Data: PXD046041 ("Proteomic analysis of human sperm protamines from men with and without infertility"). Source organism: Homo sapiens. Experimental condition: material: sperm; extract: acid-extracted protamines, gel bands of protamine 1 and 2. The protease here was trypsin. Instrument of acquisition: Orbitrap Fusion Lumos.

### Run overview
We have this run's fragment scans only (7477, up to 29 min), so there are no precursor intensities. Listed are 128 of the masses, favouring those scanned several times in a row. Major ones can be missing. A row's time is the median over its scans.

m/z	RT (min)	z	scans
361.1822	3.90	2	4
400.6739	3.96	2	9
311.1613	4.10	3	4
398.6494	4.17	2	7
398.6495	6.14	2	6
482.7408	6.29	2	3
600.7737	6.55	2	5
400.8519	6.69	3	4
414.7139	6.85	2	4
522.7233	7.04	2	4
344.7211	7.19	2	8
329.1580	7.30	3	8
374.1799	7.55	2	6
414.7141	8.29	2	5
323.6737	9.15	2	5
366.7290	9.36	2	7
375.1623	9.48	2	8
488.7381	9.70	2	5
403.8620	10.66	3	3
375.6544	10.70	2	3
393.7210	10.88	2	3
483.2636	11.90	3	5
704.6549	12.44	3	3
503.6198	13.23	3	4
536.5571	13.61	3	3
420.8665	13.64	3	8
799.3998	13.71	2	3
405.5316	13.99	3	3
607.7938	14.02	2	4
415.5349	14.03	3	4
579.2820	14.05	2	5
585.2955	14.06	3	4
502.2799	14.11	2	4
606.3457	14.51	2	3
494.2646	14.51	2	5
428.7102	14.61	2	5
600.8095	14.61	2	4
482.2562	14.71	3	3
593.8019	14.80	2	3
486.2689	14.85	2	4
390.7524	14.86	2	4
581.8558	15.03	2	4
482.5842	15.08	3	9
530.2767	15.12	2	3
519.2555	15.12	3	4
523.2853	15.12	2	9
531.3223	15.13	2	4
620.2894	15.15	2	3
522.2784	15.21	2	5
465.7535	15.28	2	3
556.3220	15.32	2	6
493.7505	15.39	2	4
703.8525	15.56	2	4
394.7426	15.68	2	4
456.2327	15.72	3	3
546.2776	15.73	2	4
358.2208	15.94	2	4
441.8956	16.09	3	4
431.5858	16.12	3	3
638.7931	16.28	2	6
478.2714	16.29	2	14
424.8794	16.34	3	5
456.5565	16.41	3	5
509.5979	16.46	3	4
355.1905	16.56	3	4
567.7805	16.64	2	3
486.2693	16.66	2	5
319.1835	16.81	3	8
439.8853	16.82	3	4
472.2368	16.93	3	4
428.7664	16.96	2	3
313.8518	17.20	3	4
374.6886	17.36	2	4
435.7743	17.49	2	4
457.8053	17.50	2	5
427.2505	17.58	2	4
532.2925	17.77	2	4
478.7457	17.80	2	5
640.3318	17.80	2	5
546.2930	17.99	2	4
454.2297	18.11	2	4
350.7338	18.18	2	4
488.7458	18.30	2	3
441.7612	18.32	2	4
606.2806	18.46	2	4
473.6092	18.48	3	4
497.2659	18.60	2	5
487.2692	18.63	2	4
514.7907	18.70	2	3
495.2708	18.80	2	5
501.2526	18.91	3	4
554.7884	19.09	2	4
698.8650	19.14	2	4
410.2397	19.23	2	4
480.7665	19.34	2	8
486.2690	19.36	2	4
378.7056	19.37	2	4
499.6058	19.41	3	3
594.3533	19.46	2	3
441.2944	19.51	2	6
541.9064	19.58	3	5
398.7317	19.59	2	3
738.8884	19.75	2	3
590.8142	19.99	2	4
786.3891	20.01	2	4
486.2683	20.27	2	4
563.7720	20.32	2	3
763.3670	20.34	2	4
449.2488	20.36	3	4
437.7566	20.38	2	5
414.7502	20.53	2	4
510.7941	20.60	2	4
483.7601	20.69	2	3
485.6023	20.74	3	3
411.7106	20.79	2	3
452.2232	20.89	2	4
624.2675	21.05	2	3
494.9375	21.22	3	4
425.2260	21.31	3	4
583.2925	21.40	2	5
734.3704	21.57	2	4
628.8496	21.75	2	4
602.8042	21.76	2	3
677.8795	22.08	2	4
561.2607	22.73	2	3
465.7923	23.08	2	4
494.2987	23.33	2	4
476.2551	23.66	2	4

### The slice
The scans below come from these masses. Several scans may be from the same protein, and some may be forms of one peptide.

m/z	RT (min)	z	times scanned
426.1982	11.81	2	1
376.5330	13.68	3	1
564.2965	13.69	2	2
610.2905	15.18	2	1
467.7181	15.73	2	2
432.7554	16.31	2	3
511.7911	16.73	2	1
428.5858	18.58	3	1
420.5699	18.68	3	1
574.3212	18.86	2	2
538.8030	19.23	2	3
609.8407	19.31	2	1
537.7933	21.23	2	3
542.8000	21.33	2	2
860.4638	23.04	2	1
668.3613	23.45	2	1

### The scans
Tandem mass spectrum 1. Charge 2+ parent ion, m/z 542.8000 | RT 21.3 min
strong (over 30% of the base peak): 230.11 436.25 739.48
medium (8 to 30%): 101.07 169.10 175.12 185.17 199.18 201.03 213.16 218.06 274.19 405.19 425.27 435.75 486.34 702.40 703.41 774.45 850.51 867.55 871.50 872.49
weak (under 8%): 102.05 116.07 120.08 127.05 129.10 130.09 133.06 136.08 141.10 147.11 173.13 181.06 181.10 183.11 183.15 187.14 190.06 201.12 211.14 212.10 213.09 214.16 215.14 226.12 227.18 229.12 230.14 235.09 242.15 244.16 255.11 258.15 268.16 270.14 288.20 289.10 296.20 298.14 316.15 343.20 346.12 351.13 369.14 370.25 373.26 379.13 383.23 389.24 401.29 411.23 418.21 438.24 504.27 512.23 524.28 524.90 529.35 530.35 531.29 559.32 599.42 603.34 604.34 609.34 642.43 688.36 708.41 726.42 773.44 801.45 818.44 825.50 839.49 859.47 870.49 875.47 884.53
Best match: GC(+57.02)QPLQLLR
Conf.: 99%
Lower-ranked matches: none
Source protein: Protein chibby homolog 2 (CBY2, Q8NA61)
Assigned peaks:
101.07 → Q immonium
175.12 → y1+
190.06 → a2+
218.06 → b2+
288.20 → y2+
346.12 → b3+
370.25 → y6++
401.29 → y3+
529.35 → y4+
642.43 → y5+
739.48 → y6+
850.51 → y7-NH3+
867.55 → y7+

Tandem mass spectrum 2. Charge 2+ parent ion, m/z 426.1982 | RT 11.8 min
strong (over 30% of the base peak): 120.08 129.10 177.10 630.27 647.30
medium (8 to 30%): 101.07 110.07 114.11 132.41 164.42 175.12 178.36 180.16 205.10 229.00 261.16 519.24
Best match: GFQEENK
Conf.: 95%
Lower-ranked matches: none
Source protein: Protein chibby homolog 2 (CBY2, Q8NA61)
Assigned peaks:
101.07 → Q immonium
120.08 → F immonium
129.10 → y1-H2O+
177.10 → a2+
205.10 → b2+
261.16 → y2+
519.24 → y4+
630.27 → y5-NH3+
647.30 → y5+

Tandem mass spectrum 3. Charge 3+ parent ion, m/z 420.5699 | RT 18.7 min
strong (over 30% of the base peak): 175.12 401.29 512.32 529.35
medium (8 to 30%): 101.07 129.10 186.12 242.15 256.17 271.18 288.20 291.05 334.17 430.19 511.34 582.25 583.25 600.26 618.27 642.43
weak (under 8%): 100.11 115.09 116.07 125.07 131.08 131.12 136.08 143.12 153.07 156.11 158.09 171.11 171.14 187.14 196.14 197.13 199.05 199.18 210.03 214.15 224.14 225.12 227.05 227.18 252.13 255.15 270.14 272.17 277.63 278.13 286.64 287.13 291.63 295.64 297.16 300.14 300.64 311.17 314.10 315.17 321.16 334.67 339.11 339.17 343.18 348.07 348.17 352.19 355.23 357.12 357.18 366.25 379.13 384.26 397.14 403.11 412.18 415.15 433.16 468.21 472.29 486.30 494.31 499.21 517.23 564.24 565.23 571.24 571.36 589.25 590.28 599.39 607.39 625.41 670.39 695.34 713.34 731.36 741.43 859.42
Best match: GKEDSTLQLLR
Conf.: 99%
Lower-ranked matches: none
Source protein: Protein chibby homolog 2 (CBY2, Q8NA61)
Assigned peaks:
101.07 → Q immonium
158.09 → y1-NH3+
175.12 → y1+
186.12 → b2+
199.18 → int. LL-CO
214.15 → int. LQ-CO
227.18 → int. LL
242.15 → int. LQ
271.18 → y2-NH3+
288.20 → y2+
297.16 → b3-H2O+
300.64 → b6-H2O++
315.17 → b3+
357.18 → b7-H2O++
384.26 → y3-NH3+
401.29 → y3+
412.18 → b4-H2O+
430.19 → b4+
433.16 → int. EDST
499.21 → b5-H2O+
511.34 → y4-H2O+
512.32 → y4-NH3+
517.23 → b5+
529.35 → y4+
590.28 → a6+
600.26 → b6-H2O+
618.27 → b6+
625.41 → y5-NH3+
642.43 → y5+
713.34 → b7-H2O+
731.36 → b7+
859.42 → b8+

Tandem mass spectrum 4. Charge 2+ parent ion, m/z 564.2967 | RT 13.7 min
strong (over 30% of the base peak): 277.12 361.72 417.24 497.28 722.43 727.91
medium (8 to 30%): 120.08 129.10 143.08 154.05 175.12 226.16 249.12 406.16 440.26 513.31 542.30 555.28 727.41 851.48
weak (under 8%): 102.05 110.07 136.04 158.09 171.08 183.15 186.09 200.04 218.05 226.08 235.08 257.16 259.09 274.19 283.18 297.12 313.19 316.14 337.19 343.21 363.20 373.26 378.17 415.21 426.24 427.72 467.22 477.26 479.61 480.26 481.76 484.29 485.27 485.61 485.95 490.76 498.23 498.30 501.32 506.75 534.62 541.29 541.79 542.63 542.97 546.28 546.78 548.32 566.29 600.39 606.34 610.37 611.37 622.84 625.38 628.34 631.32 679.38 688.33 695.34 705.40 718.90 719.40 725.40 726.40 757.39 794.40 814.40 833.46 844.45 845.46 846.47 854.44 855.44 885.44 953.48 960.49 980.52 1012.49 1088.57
Best match: FEEPKGPPAR
Conf.: 99%
Lower-ranked matches: none
Source protein: Protein chibby homolog 2 (CBY2, Q8NA61)
Assigned peaks:
102.05 → E immonium
120.08 → F immonium
158.09 → y1-NH3+
175.12 → y1+
226.16 → int. PK
249.12 → a2+
259.09 → int. EE
277.12 → b2+
283.18 → int. PKG
313.19 → y6++
343.21 → y3+
361.72 → y7++
378.17 → a3+
406.16 → b3+
417.24 → y8-H2O++
426.24 → y8++
440.26 → y4+
480.26 → y5-NH3+
481.76 → y9-H2O++
490.76 → y9++
497.28 → y5+
625.38 → y6+
631.32 → b5+
688.33 → b6+
705.40 → y7-NH3+
722.43 → y7+
833.46 → y8-H2O+
851.48 → y8+
953.48 → b9+
980.52 → y9+

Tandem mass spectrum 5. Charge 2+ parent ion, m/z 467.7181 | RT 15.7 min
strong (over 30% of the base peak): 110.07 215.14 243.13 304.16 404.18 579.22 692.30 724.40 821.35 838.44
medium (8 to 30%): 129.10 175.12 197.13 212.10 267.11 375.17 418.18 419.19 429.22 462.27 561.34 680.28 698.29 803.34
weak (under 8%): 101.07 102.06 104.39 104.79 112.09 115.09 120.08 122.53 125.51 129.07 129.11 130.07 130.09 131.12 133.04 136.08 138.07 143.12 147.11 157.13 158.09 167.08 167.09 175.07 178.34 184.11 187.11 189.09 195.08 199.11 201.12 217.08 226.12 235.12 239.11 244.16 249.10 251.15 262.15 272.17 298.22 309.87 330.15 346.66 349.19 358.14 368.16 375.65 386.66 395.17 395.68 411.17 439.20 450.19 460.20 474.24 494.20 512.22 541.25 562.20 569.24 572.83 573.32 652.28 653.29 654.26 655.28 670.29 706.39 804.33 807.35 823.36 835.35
Best match: LELC(+57.02)DER
Conf.: 99%
Lower-ranked matches: none
Source protein: Cytochrome b-c1 complex subunit 6, mitochondrial (UQCRH, P07919)
Assigned peaks:
102.06 → E immonium
112.09 → R-NH3 immonium
133.04 → C(cam) immonium
158.09 → y1-NH3+
175.12 → y1+
215.14 → a2+
243.13 → b2+
304.16 → y2+
346.66 → y5++
419.19 → y3+
562.20 → y4-NH3+
579.22 → y4+
692.30 → y5+
803.34 → y6-H2O+
804.33 → y6-NH3+
821.35 → y6+

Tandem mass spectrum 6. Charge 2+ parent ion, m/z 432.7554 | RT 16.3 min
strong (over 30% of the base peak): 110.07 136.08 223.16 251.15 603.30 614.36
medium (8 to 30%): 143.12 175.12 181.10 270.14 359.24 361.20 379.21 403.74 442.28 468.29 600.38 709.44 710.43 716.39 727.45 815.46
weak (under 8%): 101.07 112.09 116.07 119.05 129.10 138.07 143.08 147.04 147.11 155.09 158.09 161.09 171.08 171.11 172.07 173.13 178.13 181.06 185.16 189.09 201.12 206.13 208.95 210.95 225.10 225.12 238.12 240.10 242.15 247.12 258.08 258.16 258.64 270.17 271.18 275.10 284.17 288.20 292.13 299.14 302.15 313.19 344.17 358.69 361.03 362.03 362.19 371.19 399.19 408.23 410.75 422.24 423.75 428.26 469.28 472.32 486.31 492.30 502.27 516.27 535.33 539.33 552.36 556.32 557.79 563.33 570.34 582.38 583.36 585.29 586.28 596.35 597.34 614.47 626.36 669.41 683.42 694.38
Best match: unidentified

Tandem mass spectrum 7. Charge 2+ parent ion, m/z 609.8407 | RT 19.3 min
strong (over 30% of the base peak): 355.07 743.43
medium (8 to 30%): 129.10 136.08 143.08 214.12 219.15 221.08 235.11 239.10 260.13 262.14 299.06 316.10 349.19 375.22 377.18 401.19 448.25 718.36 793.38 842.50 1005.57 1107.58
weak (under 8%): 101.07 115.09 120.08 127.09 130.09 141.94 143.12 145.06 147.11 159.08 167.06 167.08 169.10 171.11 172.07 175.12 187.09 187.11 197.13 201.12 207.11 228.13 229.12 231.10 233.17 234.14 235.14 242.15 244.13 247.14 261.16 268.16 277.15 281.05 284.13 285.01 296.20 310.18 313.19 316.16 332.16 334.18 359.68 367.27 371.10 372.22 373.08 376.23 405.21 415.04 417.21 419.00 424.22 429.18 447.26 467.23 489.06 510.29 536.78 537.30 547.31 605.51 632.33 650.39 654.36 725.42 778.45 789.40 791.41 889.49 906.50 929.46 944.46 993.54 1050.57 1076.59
Best match: AAAYVPVVVDSK
Conf.: 99%
Lower-ranked matches: none
Source protein: Ciliary microtubule inner protein 3 (CIMIP3, X6R8D5)
Assigned peaks:
115.09 → a2+
129.10 → y1-H2O+
130.09 → y1-NH3+
136.08 → Y immonium
143.08 → b2+
147.11 → y1+
214.12 → b3+
234.14 → y2+
296.20 → int. VPV
334.18 → int. AYV
349.19 → a4+
372.22 → y7++
377.18 → b4+
405.21 → int. AAYV
510.29 → int. PVVVD
547.31 → y5+
654.36 → b7-H2O+
725.42 → y7-H2O+
743.43 → y7+
842.50 → y8+
1005.57 → y9+
1076.59 → y10+

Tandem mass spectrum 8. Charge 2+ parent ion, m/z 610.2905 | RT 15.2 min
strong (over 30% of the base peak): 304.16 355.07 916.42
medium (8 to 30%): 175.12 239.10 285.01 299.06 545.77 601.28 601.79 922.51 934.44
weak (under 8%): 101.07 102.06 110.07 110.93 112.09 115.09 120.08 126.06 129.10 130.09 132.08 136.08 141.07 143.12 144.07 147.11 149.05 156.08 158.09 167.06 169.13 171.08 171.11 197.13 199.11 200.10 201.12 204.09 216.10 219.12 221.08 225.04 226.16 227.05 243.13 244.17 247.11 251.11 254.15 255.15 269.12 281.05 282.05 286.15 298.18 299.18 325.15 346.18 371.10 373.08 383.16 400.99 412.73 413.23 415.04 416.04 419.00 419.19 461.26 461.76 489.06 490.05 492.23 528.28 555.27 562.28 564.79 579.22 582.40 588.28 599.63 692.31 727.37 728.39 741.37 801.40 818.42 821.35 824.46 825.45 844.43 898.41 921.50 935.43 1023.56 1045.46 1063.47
Against scan 5, the neutral mass is about 285.14 Da heavier. Shared peaks include scan 5's y1+, y2+, y3+, y4+, y5+ and y6+. Moved by the same mass: scan 5's b2+ to 528.28 (b4+ here).
Best match: ERLELC(+57.02)DER
Conf.: 99%
Lower-ranked matches: none
Source protein: Cytochrome b-c1 complex subunit 6, mitochondrial (UQCRH, P07919)
Assigned peaks:
102.06 → a1+
112.09 → R-NH3 immonium
158.09 → y1-NH3+
175.12 → y1+
243.13 → int. LE
269.12 → b2-NH3+
286.15 → b2+
304.16 → y2+
419.19 → y3+
528.28 → b4+
545.77 → y8++
579.22 → y4+
601.28 → precursor-H2O++
601.79 → precursor-NH3++
692.31 → y5+
801.40 → b6+
821.35 → y6+
898.41 → b7-H2O+
916.42 → b7+
934.44 → y7+
1045.46 → b8+

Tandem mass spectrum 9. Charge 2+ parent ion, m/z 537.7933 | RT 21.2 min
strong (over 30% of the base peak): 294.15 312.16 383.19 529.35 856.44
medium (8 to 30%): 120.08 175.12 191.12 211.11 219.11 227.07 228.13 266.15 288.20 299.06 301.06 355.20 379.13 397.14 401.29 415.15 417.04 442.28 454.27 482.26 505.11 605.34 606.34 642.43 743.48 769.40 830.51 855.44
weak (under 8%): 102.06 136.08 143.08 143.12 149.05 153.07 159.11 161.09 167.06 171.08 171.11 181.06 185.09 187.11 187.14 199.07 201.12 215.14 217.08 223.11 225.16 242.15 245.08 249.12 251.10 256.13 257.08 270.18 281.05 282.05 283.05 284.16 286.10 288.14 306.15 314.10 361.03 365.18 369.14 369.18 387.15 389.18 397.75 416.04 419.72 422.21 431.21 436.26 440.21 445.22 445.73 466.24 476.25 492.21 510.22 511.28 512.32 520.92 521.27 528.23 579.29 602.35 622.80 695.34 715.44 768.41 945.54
Against scan 3, this peptide measures about 185.12 Da lighter. Recurring here: that scan's y1+, y2+, y3+, y4+ and y5+. Moved by the same mass: that scan's b4+ to 245.08 (b2+ here).
Best match: EDSTLQLLR
Conf.: 99%
Lower-ranked matches: none
Source protein: Protein chibby homolog 2 (CBY2, Q8NA61)
Assigned peaks:
102.06 → a1+
175.12 → y1+
217.08 → a2+
227.07 → b2-H2O+
245.08 → b2+
288.20 → y2+
314.10 → b3-H2O+
401.29 → y3+
415.15 → b4-H2O+
512.32 → y4-NH3+
528.23 → b5-H2O+
529.35 → y4+
642.43 → y5+
743.48 → y6+
830.51 → y7+
945.54 → y8+
Another precursor seems to contribute: AFSYYGPLR, 2+, precursor 537.27. Ions: b2+ 219.11, b3+ 306.15, y4+ 442.28, y5+ 605.34, y6+ 768.41, y7+ 855.44

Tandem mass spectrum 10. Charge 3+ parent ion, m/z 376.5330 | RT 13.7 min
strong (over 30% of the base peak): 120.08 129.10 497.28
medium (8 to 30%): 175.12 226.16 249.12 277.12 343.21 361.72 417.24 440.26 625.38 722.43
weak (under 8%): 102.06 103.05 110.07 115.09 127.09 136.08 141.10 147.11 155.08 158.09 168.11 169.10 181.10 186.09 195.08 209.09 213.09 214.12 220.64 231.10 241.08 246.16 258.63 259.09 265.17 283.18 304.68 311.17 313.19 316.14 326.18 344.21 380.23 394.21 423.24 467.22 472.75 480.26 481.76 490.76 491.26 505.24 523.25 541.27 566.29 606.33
Same neutral mass as scan 4, at another charge and at about the same time. Recurring here: that scan's y3+, y4+, y5+, y6+, y6++, y7+, y7++ and y9++.
Best match: FEEPKGPPAR
Conf.: 99%
Lower-ranked matches: none
Source protein: Protein chibby homolog 2 (CBY2, Q8NA61)
Assigned peaks:
102.06 → E immonium
120.08 → F immonium
127.09 → int. GP-CO
141.10 → int. PA-CO
155.08 → int. GP
158.09 → y1-NH3+
169.10 → int. PA
175.12 → y1+
220.64 → y4++
226.16 → int. PK
231.10 → int. EE-CO
241.08 → int. EE-H2O
246.16 → y2+
249.12 → a2+
259.09 → int. EE
277.12 → b2+
283.18 → int. PKG
304.68 → y6-NH3++
313.19 → y6++
326.18 → y3-NH3+
343.21 → y3+
361.72 → y7++
380.23 → int. PKGP
417.24 → y8-H2O++
423.24 → y4-NH3+
440.26 → y4+
480.26 → y5-NH3+
481.76 → y9-H2O++
490.76 → y9++
491.26 → y9++ isotope
497.28 → y5+
625.38 → y6+
722.43 → y7+

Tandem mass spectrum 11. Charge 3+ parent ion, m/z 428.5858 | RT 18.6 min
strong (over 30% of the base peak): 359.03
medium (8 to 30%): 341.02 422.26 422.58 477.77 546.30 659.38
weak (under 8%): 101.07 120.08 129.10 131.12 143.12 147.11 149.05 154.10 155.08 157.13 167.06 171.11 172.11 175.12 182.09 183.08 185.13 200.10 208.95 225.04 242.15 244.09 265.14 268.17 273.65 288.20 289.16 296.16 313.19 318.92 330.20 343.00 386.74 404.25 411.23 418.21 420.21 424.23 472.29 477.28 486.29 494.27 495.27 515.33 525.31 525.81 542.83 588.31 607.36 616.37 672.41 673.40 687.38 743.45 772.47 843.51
Best match: QALQALLKENR
Conf.: 99%
Lower-ranked matches: none
Source protein: Protein chibby homolog 2 (CBY2, Q8NA61)
Assigned peaks:
101.07 → a1+
172.11 → a2+
175.12 → y1+
182.09 → b2-H2O+
183.08 → b2-NH3+
200.10 → b2+
265.14 → y4-NH3++
273.65 → y4++
289.16 → y2+
296.16 → b3-NH3+
313.19 → b3+
330.20 → y5++
386.74 → y6++
418.21 → y3+
422.26 → y7++
422.58 → precursor-H2O+++
477.28 → y8-H2O++
477.77 → y8-NH3++
486.29 → y8++
494.27 → b5-H2O+
542.83 → y9++
546.30 → y4+
607.36 → b6-H2O+
659.38 → y5+
772.47 → y6+
843.51 → y7+

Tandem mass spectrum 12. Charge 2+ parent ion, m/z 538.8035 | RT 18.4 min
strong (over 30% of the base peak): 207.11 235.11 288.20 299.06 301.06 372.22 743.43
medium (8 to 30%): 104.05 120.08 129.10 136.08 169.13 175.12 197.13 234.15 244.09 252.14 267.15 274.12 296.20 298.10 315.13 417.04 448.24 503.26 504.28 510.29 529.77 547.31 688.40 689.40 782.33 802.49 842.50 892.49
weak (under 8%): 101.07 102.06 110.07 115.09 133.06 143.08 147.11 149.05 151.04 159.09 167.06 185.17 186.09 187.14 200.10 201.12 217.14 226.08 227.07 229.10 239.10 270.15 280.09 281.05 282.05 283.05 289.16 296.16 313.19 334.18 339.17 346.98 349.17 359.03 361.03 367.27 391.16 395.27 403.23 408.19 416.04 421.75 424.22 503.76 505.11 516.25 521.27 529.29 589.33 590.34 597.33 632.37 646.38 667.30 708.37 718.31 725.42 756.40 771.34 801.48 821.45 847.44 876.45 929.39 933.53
Relative to scan 7, this peptide measures about 142.07 Da lighter. Recurring here: that scan's y1+, y2+, y5+, y7+, y7++ and y8+. Moved by the same mass: scan 7's b4+ to 235.11 (b2+ here).
Best match: AYVPVVVDSK
Conf.: 99%
Lower-ranked matches: none
Source protein: Ciliary microtubule inner protein 3 (CIMIP3, X6R8D5)
Assigned peaks:
129.10 → y1-H2O+
136.08 → Y immonium
147.11 → y1+
207.11 → a2+
234.15 → y2+
235.11 → b2+
296.20 → int. VPV
334.18 → b3+
349.17 → y3+
372.22 → y7++
395.27 → int. VPVV
421.75 → y8++
448.24 → y4+
510.29 → int. PVVVD
547.31 → y5+
646.38 → y6+
725.42 → y7-H2O+
743.43 → y7+
842.50 → y8+

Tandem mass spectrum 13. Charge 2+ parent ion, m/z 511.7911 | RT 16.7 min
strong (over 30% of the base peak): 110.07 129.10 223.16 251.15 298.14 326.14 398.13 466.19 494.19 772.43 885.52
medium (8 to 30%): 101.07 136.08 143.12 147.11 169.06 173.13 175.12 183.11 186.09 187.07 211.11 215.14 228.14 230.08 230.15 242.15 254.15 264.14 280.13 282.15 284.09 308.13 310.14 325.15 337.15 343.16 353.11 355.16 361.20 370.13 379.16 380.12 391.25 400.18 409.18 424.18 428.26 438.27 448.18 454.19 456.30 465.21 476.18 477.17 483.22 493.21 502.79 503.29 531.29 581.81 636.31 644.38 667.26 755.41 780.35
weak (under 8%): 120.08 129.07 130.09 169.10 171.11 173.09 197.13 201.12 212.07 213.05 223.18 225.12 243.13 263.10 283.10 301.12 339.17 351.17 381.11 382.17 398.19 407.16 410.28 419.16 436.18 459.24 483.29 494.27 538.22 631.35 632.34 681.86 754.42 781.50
Best match: HLQLAIRGD
Conf.: 99%
Lower-ranked matches: none
Source protein: Histone H2A.Z (H2AZ1, P0C0S5) (or a close relative)
Assigned peaks:
101.07 → Q immonium
110.07 → H immonium
223.16 → a2+
251.15 → b2+
361.20 → b3-H2O+
502.79 → precursor-H2O++
503.29 → precursor-H2O++ isotope
531.29 → y5+
644.38 → y6+
754.42 → y7-H2O+
755.41 → y7-NH3+
772.43 → y7+
885.52 → y8+

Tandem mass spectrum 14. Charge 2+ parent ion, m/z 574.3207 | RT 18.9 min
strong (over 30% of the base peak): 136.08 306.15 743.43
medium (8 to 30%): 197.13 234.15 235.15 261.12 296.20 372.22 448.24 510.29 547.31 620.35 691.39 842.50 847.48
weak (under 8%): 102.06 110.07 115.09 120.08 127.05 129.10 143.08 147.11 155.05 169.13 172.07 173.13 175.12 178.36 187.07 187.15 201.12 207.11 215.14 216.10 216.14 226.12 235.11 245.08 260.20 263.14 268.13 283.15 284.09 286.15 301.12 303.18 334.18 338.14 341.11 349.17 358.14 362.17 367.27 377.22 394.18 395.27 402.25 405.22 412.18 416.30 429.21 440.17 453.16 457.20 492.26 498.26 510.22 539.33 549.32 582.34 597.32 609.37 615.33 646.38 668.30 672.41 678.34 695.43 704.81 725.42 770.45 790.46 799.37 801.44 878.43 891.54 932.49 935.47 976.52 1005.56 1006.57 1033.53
Against scan 12, the neutral mass is about 71.03 Da heavier. The peaks in common include scan 12's y2+, y3+, y4+, y5+, y6+, y7+, y7++ and y8+. Shifted by that mass: that scan's b2+ to 306.15 (b3+ here), b3+ to 405.22 (b4+ here).
Best match: AAYVPVVVDSK
Conf.: 99%
Lower-ranked matches: none
Source protein: Ciliary microtubule inner protein 3 (CIMIP3, X6R8D5)
Assigned peaks:
115.09 → a2+
129.10 → y1-H2O+
136.08 → Y immonium
143.08 → b2+
147.11 → y1+
169.13 → int. VP-CO
197.13 → int. VP
207.11 → int. AY-CO
216.14 → y2-H2O+
234.15 → y2+
235.11 → int. AY
235.15 → int. YV-CO
263.14 → int. YV
296.20 → int. VPV
306.15 → b3+
334.18 → int. AYV
349.17 → y3+
372.22 → y7++
377.22 → a4+
395.27 → int. VPVV
405.22 → b4+
448.24 → y4+
510.29 → int. PVVVD
547.31 → y5+
597.32 → int. PVVVDS
646.38 → y6+
725.42 → y7-H2O+
743.43 → y7+
842.50 → y8+
1005.56 → y9+
1006.57 → y9+ isotope

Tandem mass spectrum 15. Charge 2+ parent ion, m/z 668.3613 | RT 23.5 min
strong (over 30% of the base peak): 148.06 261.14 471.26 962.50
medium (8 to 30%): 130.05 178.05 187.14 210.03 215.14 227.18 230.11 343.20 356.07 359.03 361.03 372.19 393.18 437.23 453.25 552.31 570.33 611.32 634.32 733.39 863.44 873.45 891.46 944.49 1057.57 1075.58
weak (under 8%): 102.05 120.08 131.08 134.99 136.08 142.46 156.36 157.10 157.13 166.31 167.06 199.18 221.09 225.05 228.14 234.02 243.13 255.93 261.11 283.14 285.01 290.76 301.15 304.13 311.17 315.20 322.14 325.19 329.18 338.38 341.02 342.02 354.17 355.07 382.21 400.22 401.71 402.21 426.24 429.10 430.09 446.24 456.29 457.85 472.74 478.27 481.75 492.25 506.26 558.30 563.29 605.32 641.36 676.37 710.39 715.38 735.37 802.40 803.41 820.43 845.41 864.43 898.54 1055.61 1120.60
Best match: VGATAAVYSAAILE
Conf.: 99%
Lower-ranked matches: none
Source protein: Histone H2A.Z (H2AZ1, P0C0S5) (or a close relative)
Assigned peaks:
102.05 → E immonium
130.05 → y1-H2O+
136.08 → Y immonium
148.06 → y1+
157.10 → b2+
199.18 → int. IL-CO
227.18 → int. IL
228.14 → b3+
230.11 → int. GAT
243.13 → y2-H2O+
261.14 → y2+
301.15 → int. GATA
304.13 → int. YSA-H2O
311.17 → b4-H2O+
322.14 → int. YSA
329.18 → b4+
343.20 → int. TAAV
382.21 → b5-H2O+
393.18 → int. YSAA
400.22 → b5+
453.25 → b6-H2O+
471.26 → b6+
552.31 → b7-H2O+
570.33 → b7+
715.38 → b8-H2O+
733.39 → b8+
802.40 → b9-H2O+
820.43 → b9+
873.45 → b10-H2O+
891.46 → b10+
944.49 → b11-H2O+
962.50 → b11+
1057.57 → b12-H2O+
1075.58 → b12+

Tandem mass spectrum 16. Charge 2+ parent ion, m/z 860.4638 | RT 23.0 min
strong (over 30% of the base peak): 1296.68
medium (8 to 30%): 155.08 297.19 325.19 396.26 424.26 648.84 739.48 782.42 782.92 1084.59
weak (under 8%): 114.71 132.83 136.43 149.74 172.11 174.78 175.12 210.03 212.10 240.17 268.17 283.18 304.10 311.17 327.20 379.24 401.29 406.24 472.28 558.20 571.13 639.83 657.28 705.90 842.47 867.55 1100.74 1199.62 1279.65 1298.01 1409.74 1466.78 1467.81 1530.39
Against scan 1, this peptide measures about 635.33 Da heavier. Shared peaks include scan 1's y1+, y3+, y6+ and y7+.
Best match: VGPGLPDGC(+57.02)QPLQLLR
Conf.: 99%
Lower-ranked matches: none
Source protein: Protein chibby homolog 2 (CBY2, Q8NA61)
Assigned peaks:
155.08 → int. GP
175.12 → y1+
212.10 → int. GPG
268.17 → int. PGL
283.18 → a4+
311.17 → b4+
325.19 → int. GPGL
396.26 → a5+
401.29 → y3+
406.24 → b5-H2O+
424.26 → b5+
558.20 → int. PDGC(+57.02)Q
639.83 → y11-H2O++
648.84 → y11++
739.48 → y6+
782.42 → y14++
867.55 → y7+
1084.59 → y9+
1199.62 → y10+
1279.65 → y11-NH3+
1296.68 → y11+
1409.74 → y12+
1466.78 → y13+

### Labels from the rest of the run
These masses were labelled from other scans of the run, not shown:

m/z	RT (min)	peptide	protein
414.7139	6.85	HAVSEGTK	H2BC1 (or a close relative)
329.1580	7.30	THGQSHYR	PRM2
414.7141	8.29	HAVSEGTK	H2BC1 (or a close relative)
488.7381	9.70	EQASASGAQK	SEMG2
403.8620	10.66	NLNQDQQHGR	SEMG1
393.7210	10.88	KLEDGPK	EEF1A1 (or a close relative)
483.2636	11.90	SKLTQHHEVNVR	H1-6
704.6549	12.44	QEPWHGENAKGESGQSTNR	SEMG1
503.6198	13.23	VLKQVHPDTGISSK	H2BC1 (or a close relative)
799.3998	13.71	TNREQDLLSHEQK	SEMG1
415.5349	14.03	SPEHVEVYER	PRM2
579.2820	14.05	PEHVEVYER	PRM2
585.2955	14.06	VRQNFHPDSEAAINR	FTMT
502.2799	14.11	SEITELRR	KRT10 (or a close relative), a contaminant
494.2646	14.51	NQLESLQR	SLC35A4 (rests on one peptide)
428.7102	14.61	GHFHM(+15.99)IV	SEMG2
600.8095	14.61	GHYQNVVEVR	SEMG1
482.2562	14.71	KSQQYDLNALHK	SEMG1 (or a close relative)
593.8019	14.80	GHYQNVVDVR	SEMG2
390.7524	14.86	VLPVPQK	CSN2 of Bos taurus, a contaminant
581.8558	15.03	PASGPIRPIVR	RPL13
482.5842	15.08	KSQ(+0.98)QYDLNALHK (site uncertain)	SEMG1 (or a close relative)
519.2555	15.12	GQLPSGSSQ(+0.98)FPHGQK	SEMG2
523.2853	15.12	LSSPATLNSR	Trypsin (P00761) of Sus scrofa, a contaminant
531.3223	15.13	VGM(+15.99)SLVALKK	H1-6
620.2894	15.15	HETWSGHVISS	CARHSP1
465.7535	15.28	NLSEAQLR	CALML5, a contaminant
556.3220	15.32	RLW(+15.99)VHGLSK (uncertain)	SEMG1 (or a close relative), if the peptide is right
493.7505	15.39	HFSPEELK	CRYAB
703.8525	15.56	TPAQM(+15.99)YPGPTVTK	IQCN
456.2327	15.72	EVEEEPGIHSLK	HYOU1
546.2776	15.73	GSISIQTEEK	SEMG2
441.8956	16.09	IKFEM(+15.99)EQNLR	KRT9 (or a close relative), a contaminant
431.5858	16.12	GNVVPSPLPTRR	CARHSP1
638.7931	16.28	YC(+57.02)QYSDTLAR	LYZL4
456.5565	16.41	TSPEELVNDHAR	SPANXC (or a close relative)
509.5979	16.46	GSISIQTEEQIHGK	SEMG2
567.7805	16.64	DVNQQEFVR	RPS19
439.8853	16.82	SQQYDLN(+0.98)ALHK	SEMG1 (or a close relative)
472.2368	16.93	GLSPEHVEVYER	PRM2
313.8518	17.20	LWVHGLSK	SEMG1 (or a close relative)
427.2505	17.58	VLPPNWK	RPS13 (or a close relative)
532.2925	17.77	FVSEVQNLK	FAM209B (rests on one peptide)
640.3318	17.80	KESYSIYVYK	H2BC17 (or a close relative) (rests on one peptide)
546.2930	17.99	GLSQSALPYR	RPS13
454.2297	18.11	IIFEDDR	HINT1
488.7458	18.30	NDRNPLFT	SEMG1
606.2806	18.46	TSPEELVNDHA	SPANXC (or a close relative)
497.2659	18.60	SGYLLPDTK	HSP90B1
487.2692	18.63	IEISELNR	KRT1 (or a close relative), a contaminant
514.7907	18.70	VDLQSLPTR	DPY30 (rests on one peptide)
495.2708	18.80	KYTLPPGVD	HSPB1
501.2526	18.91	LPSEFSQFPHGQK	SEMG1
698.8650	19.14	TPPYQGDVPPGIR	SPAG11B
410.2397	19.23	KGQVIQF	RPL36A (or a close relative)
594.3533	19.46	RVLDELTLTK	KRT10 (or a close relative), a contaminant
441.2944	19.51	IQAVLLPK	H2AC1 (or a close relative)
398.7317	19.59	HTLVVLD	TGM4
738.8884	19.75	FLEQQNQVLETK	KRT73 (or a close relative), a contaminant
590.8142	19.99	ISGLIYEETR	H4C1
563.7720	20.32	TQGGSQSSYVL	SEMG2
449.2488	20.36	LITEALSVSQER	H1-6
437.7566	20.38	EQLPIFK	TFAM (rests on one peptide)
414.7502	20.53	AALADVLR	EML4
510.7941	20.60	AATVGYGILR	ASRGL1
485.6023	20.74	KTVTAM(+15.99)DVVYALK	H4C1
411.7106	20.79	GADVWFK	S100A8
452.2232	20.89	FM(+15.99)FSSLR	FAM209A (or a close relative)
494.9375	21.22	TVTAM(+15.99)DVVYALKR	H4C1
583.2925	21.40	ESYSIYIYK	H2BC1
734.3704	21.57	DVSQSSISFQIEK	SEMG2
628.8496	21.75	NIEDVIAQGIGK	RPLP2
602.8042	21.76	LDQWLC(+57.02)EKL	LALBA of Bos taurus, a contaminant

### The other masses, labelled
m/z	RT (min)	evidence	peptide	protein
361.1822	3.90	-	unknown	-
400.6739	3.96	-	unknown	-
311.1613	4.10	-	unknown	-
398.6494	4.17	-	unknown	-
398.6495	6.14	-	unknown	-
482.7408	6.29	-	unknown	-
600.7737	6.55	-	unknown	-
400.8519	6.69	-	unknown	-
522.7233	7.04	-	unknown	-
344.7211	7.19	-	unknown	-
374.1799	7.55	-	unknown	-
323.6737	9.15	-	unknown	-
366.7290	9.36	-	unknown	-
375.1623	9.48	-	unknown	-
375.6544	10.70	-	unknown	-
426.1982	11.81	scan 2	GFQEENK	CBY2
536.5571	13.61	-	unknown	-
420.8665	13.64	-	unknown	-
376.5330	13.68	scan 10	FEEPKGPPAR	CBY2
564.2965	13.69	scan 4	FEEPKGPPAR	CBY2
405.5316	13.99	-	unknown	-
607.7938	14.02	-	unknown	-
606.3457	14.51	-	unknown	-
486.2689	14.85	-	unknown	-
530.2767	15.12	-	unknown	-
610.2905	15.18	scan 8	ERLELC(+57.02)DER	UQCRH
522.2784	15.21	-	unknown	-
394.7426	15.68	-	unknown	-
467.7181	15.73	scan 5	LELC(+57.02)DER	UQCRH
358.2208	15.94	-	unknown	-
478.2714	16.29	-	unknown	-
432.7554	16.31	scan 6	unknown	-
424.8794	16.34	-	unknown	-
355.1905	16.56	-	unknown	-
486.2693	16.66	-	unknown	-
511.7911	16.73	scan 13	HLQLAIRGD	H2AZ1 (or a close relative)
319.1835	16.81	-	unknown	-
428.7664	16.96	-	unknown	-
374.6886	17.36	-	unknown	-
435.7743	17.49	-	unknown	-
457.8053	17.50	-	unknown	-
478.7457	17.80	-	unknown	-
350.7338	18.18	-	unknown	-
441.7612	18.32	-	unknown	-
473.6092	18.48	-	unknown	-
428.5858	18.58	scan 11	QALQALLKENR	CBY2
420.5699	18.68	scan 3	GKEDSTLQLLR	CBY2
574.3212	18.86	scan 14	AAYVPVVVDSK	CIMIP3
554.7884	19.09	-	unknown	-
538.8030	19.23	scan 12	AYVPVVVDSK	CIMIP3
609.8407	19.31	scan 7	AAAYVPVVVDSK	CIMIP3
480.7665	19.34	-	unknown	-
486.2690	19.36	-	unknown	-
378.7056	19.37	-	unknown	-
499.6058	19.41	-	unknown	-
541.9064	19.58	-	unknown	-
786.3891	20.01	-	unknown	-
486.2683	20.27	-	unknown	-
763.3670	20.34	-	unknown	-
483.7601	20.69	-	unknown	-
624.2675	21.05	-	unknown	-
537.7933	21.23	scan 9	EDSTLQLLR	CBY2
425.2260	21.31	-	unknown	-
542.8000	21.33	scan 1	GC(+57.02)QPLQLLR	CBY2
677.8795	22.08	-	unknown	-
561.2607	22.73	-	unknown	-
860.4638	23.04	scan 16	VGPGLPDGC(+57.02)QPLQLLR	CBY2
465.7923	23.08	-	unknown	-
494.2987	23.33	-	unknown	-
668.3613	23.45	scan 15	VGATAAVYSAAILE	H2AZ1 (or a close relative)
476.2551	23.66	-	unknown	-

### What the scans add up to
- Scans 1, 2, 3, 4, 9, 10, 11 and 16: 7 peptides of Protein chibby homolog 2 (CBY2, Q8NA61). These scans cover residues 241-251, 308-317, 345-360, 364-374 and 392-398 of its 448 residues.
- Scans 5 and 8: 2 peptides of Cytochrome b-c1 complex subunit 6, mitochondrial (UQCRH, P07919). These scans cover residues 48-56 of its 91 residues.
- Scans 7, 12 and 14: 3 peptides of Ciliary microtubule inner protein 3 (CIMIP3, X6R8D5). These scans cover residues 43-54 of its 112 residues.
- Scans 13 and 15: 2 peptides of Histone H2A.Z (H2AZ1, P0C0S5). These scans cover residues 47-60 and 86-94 of its 128 residues. Each could also come from a close relative.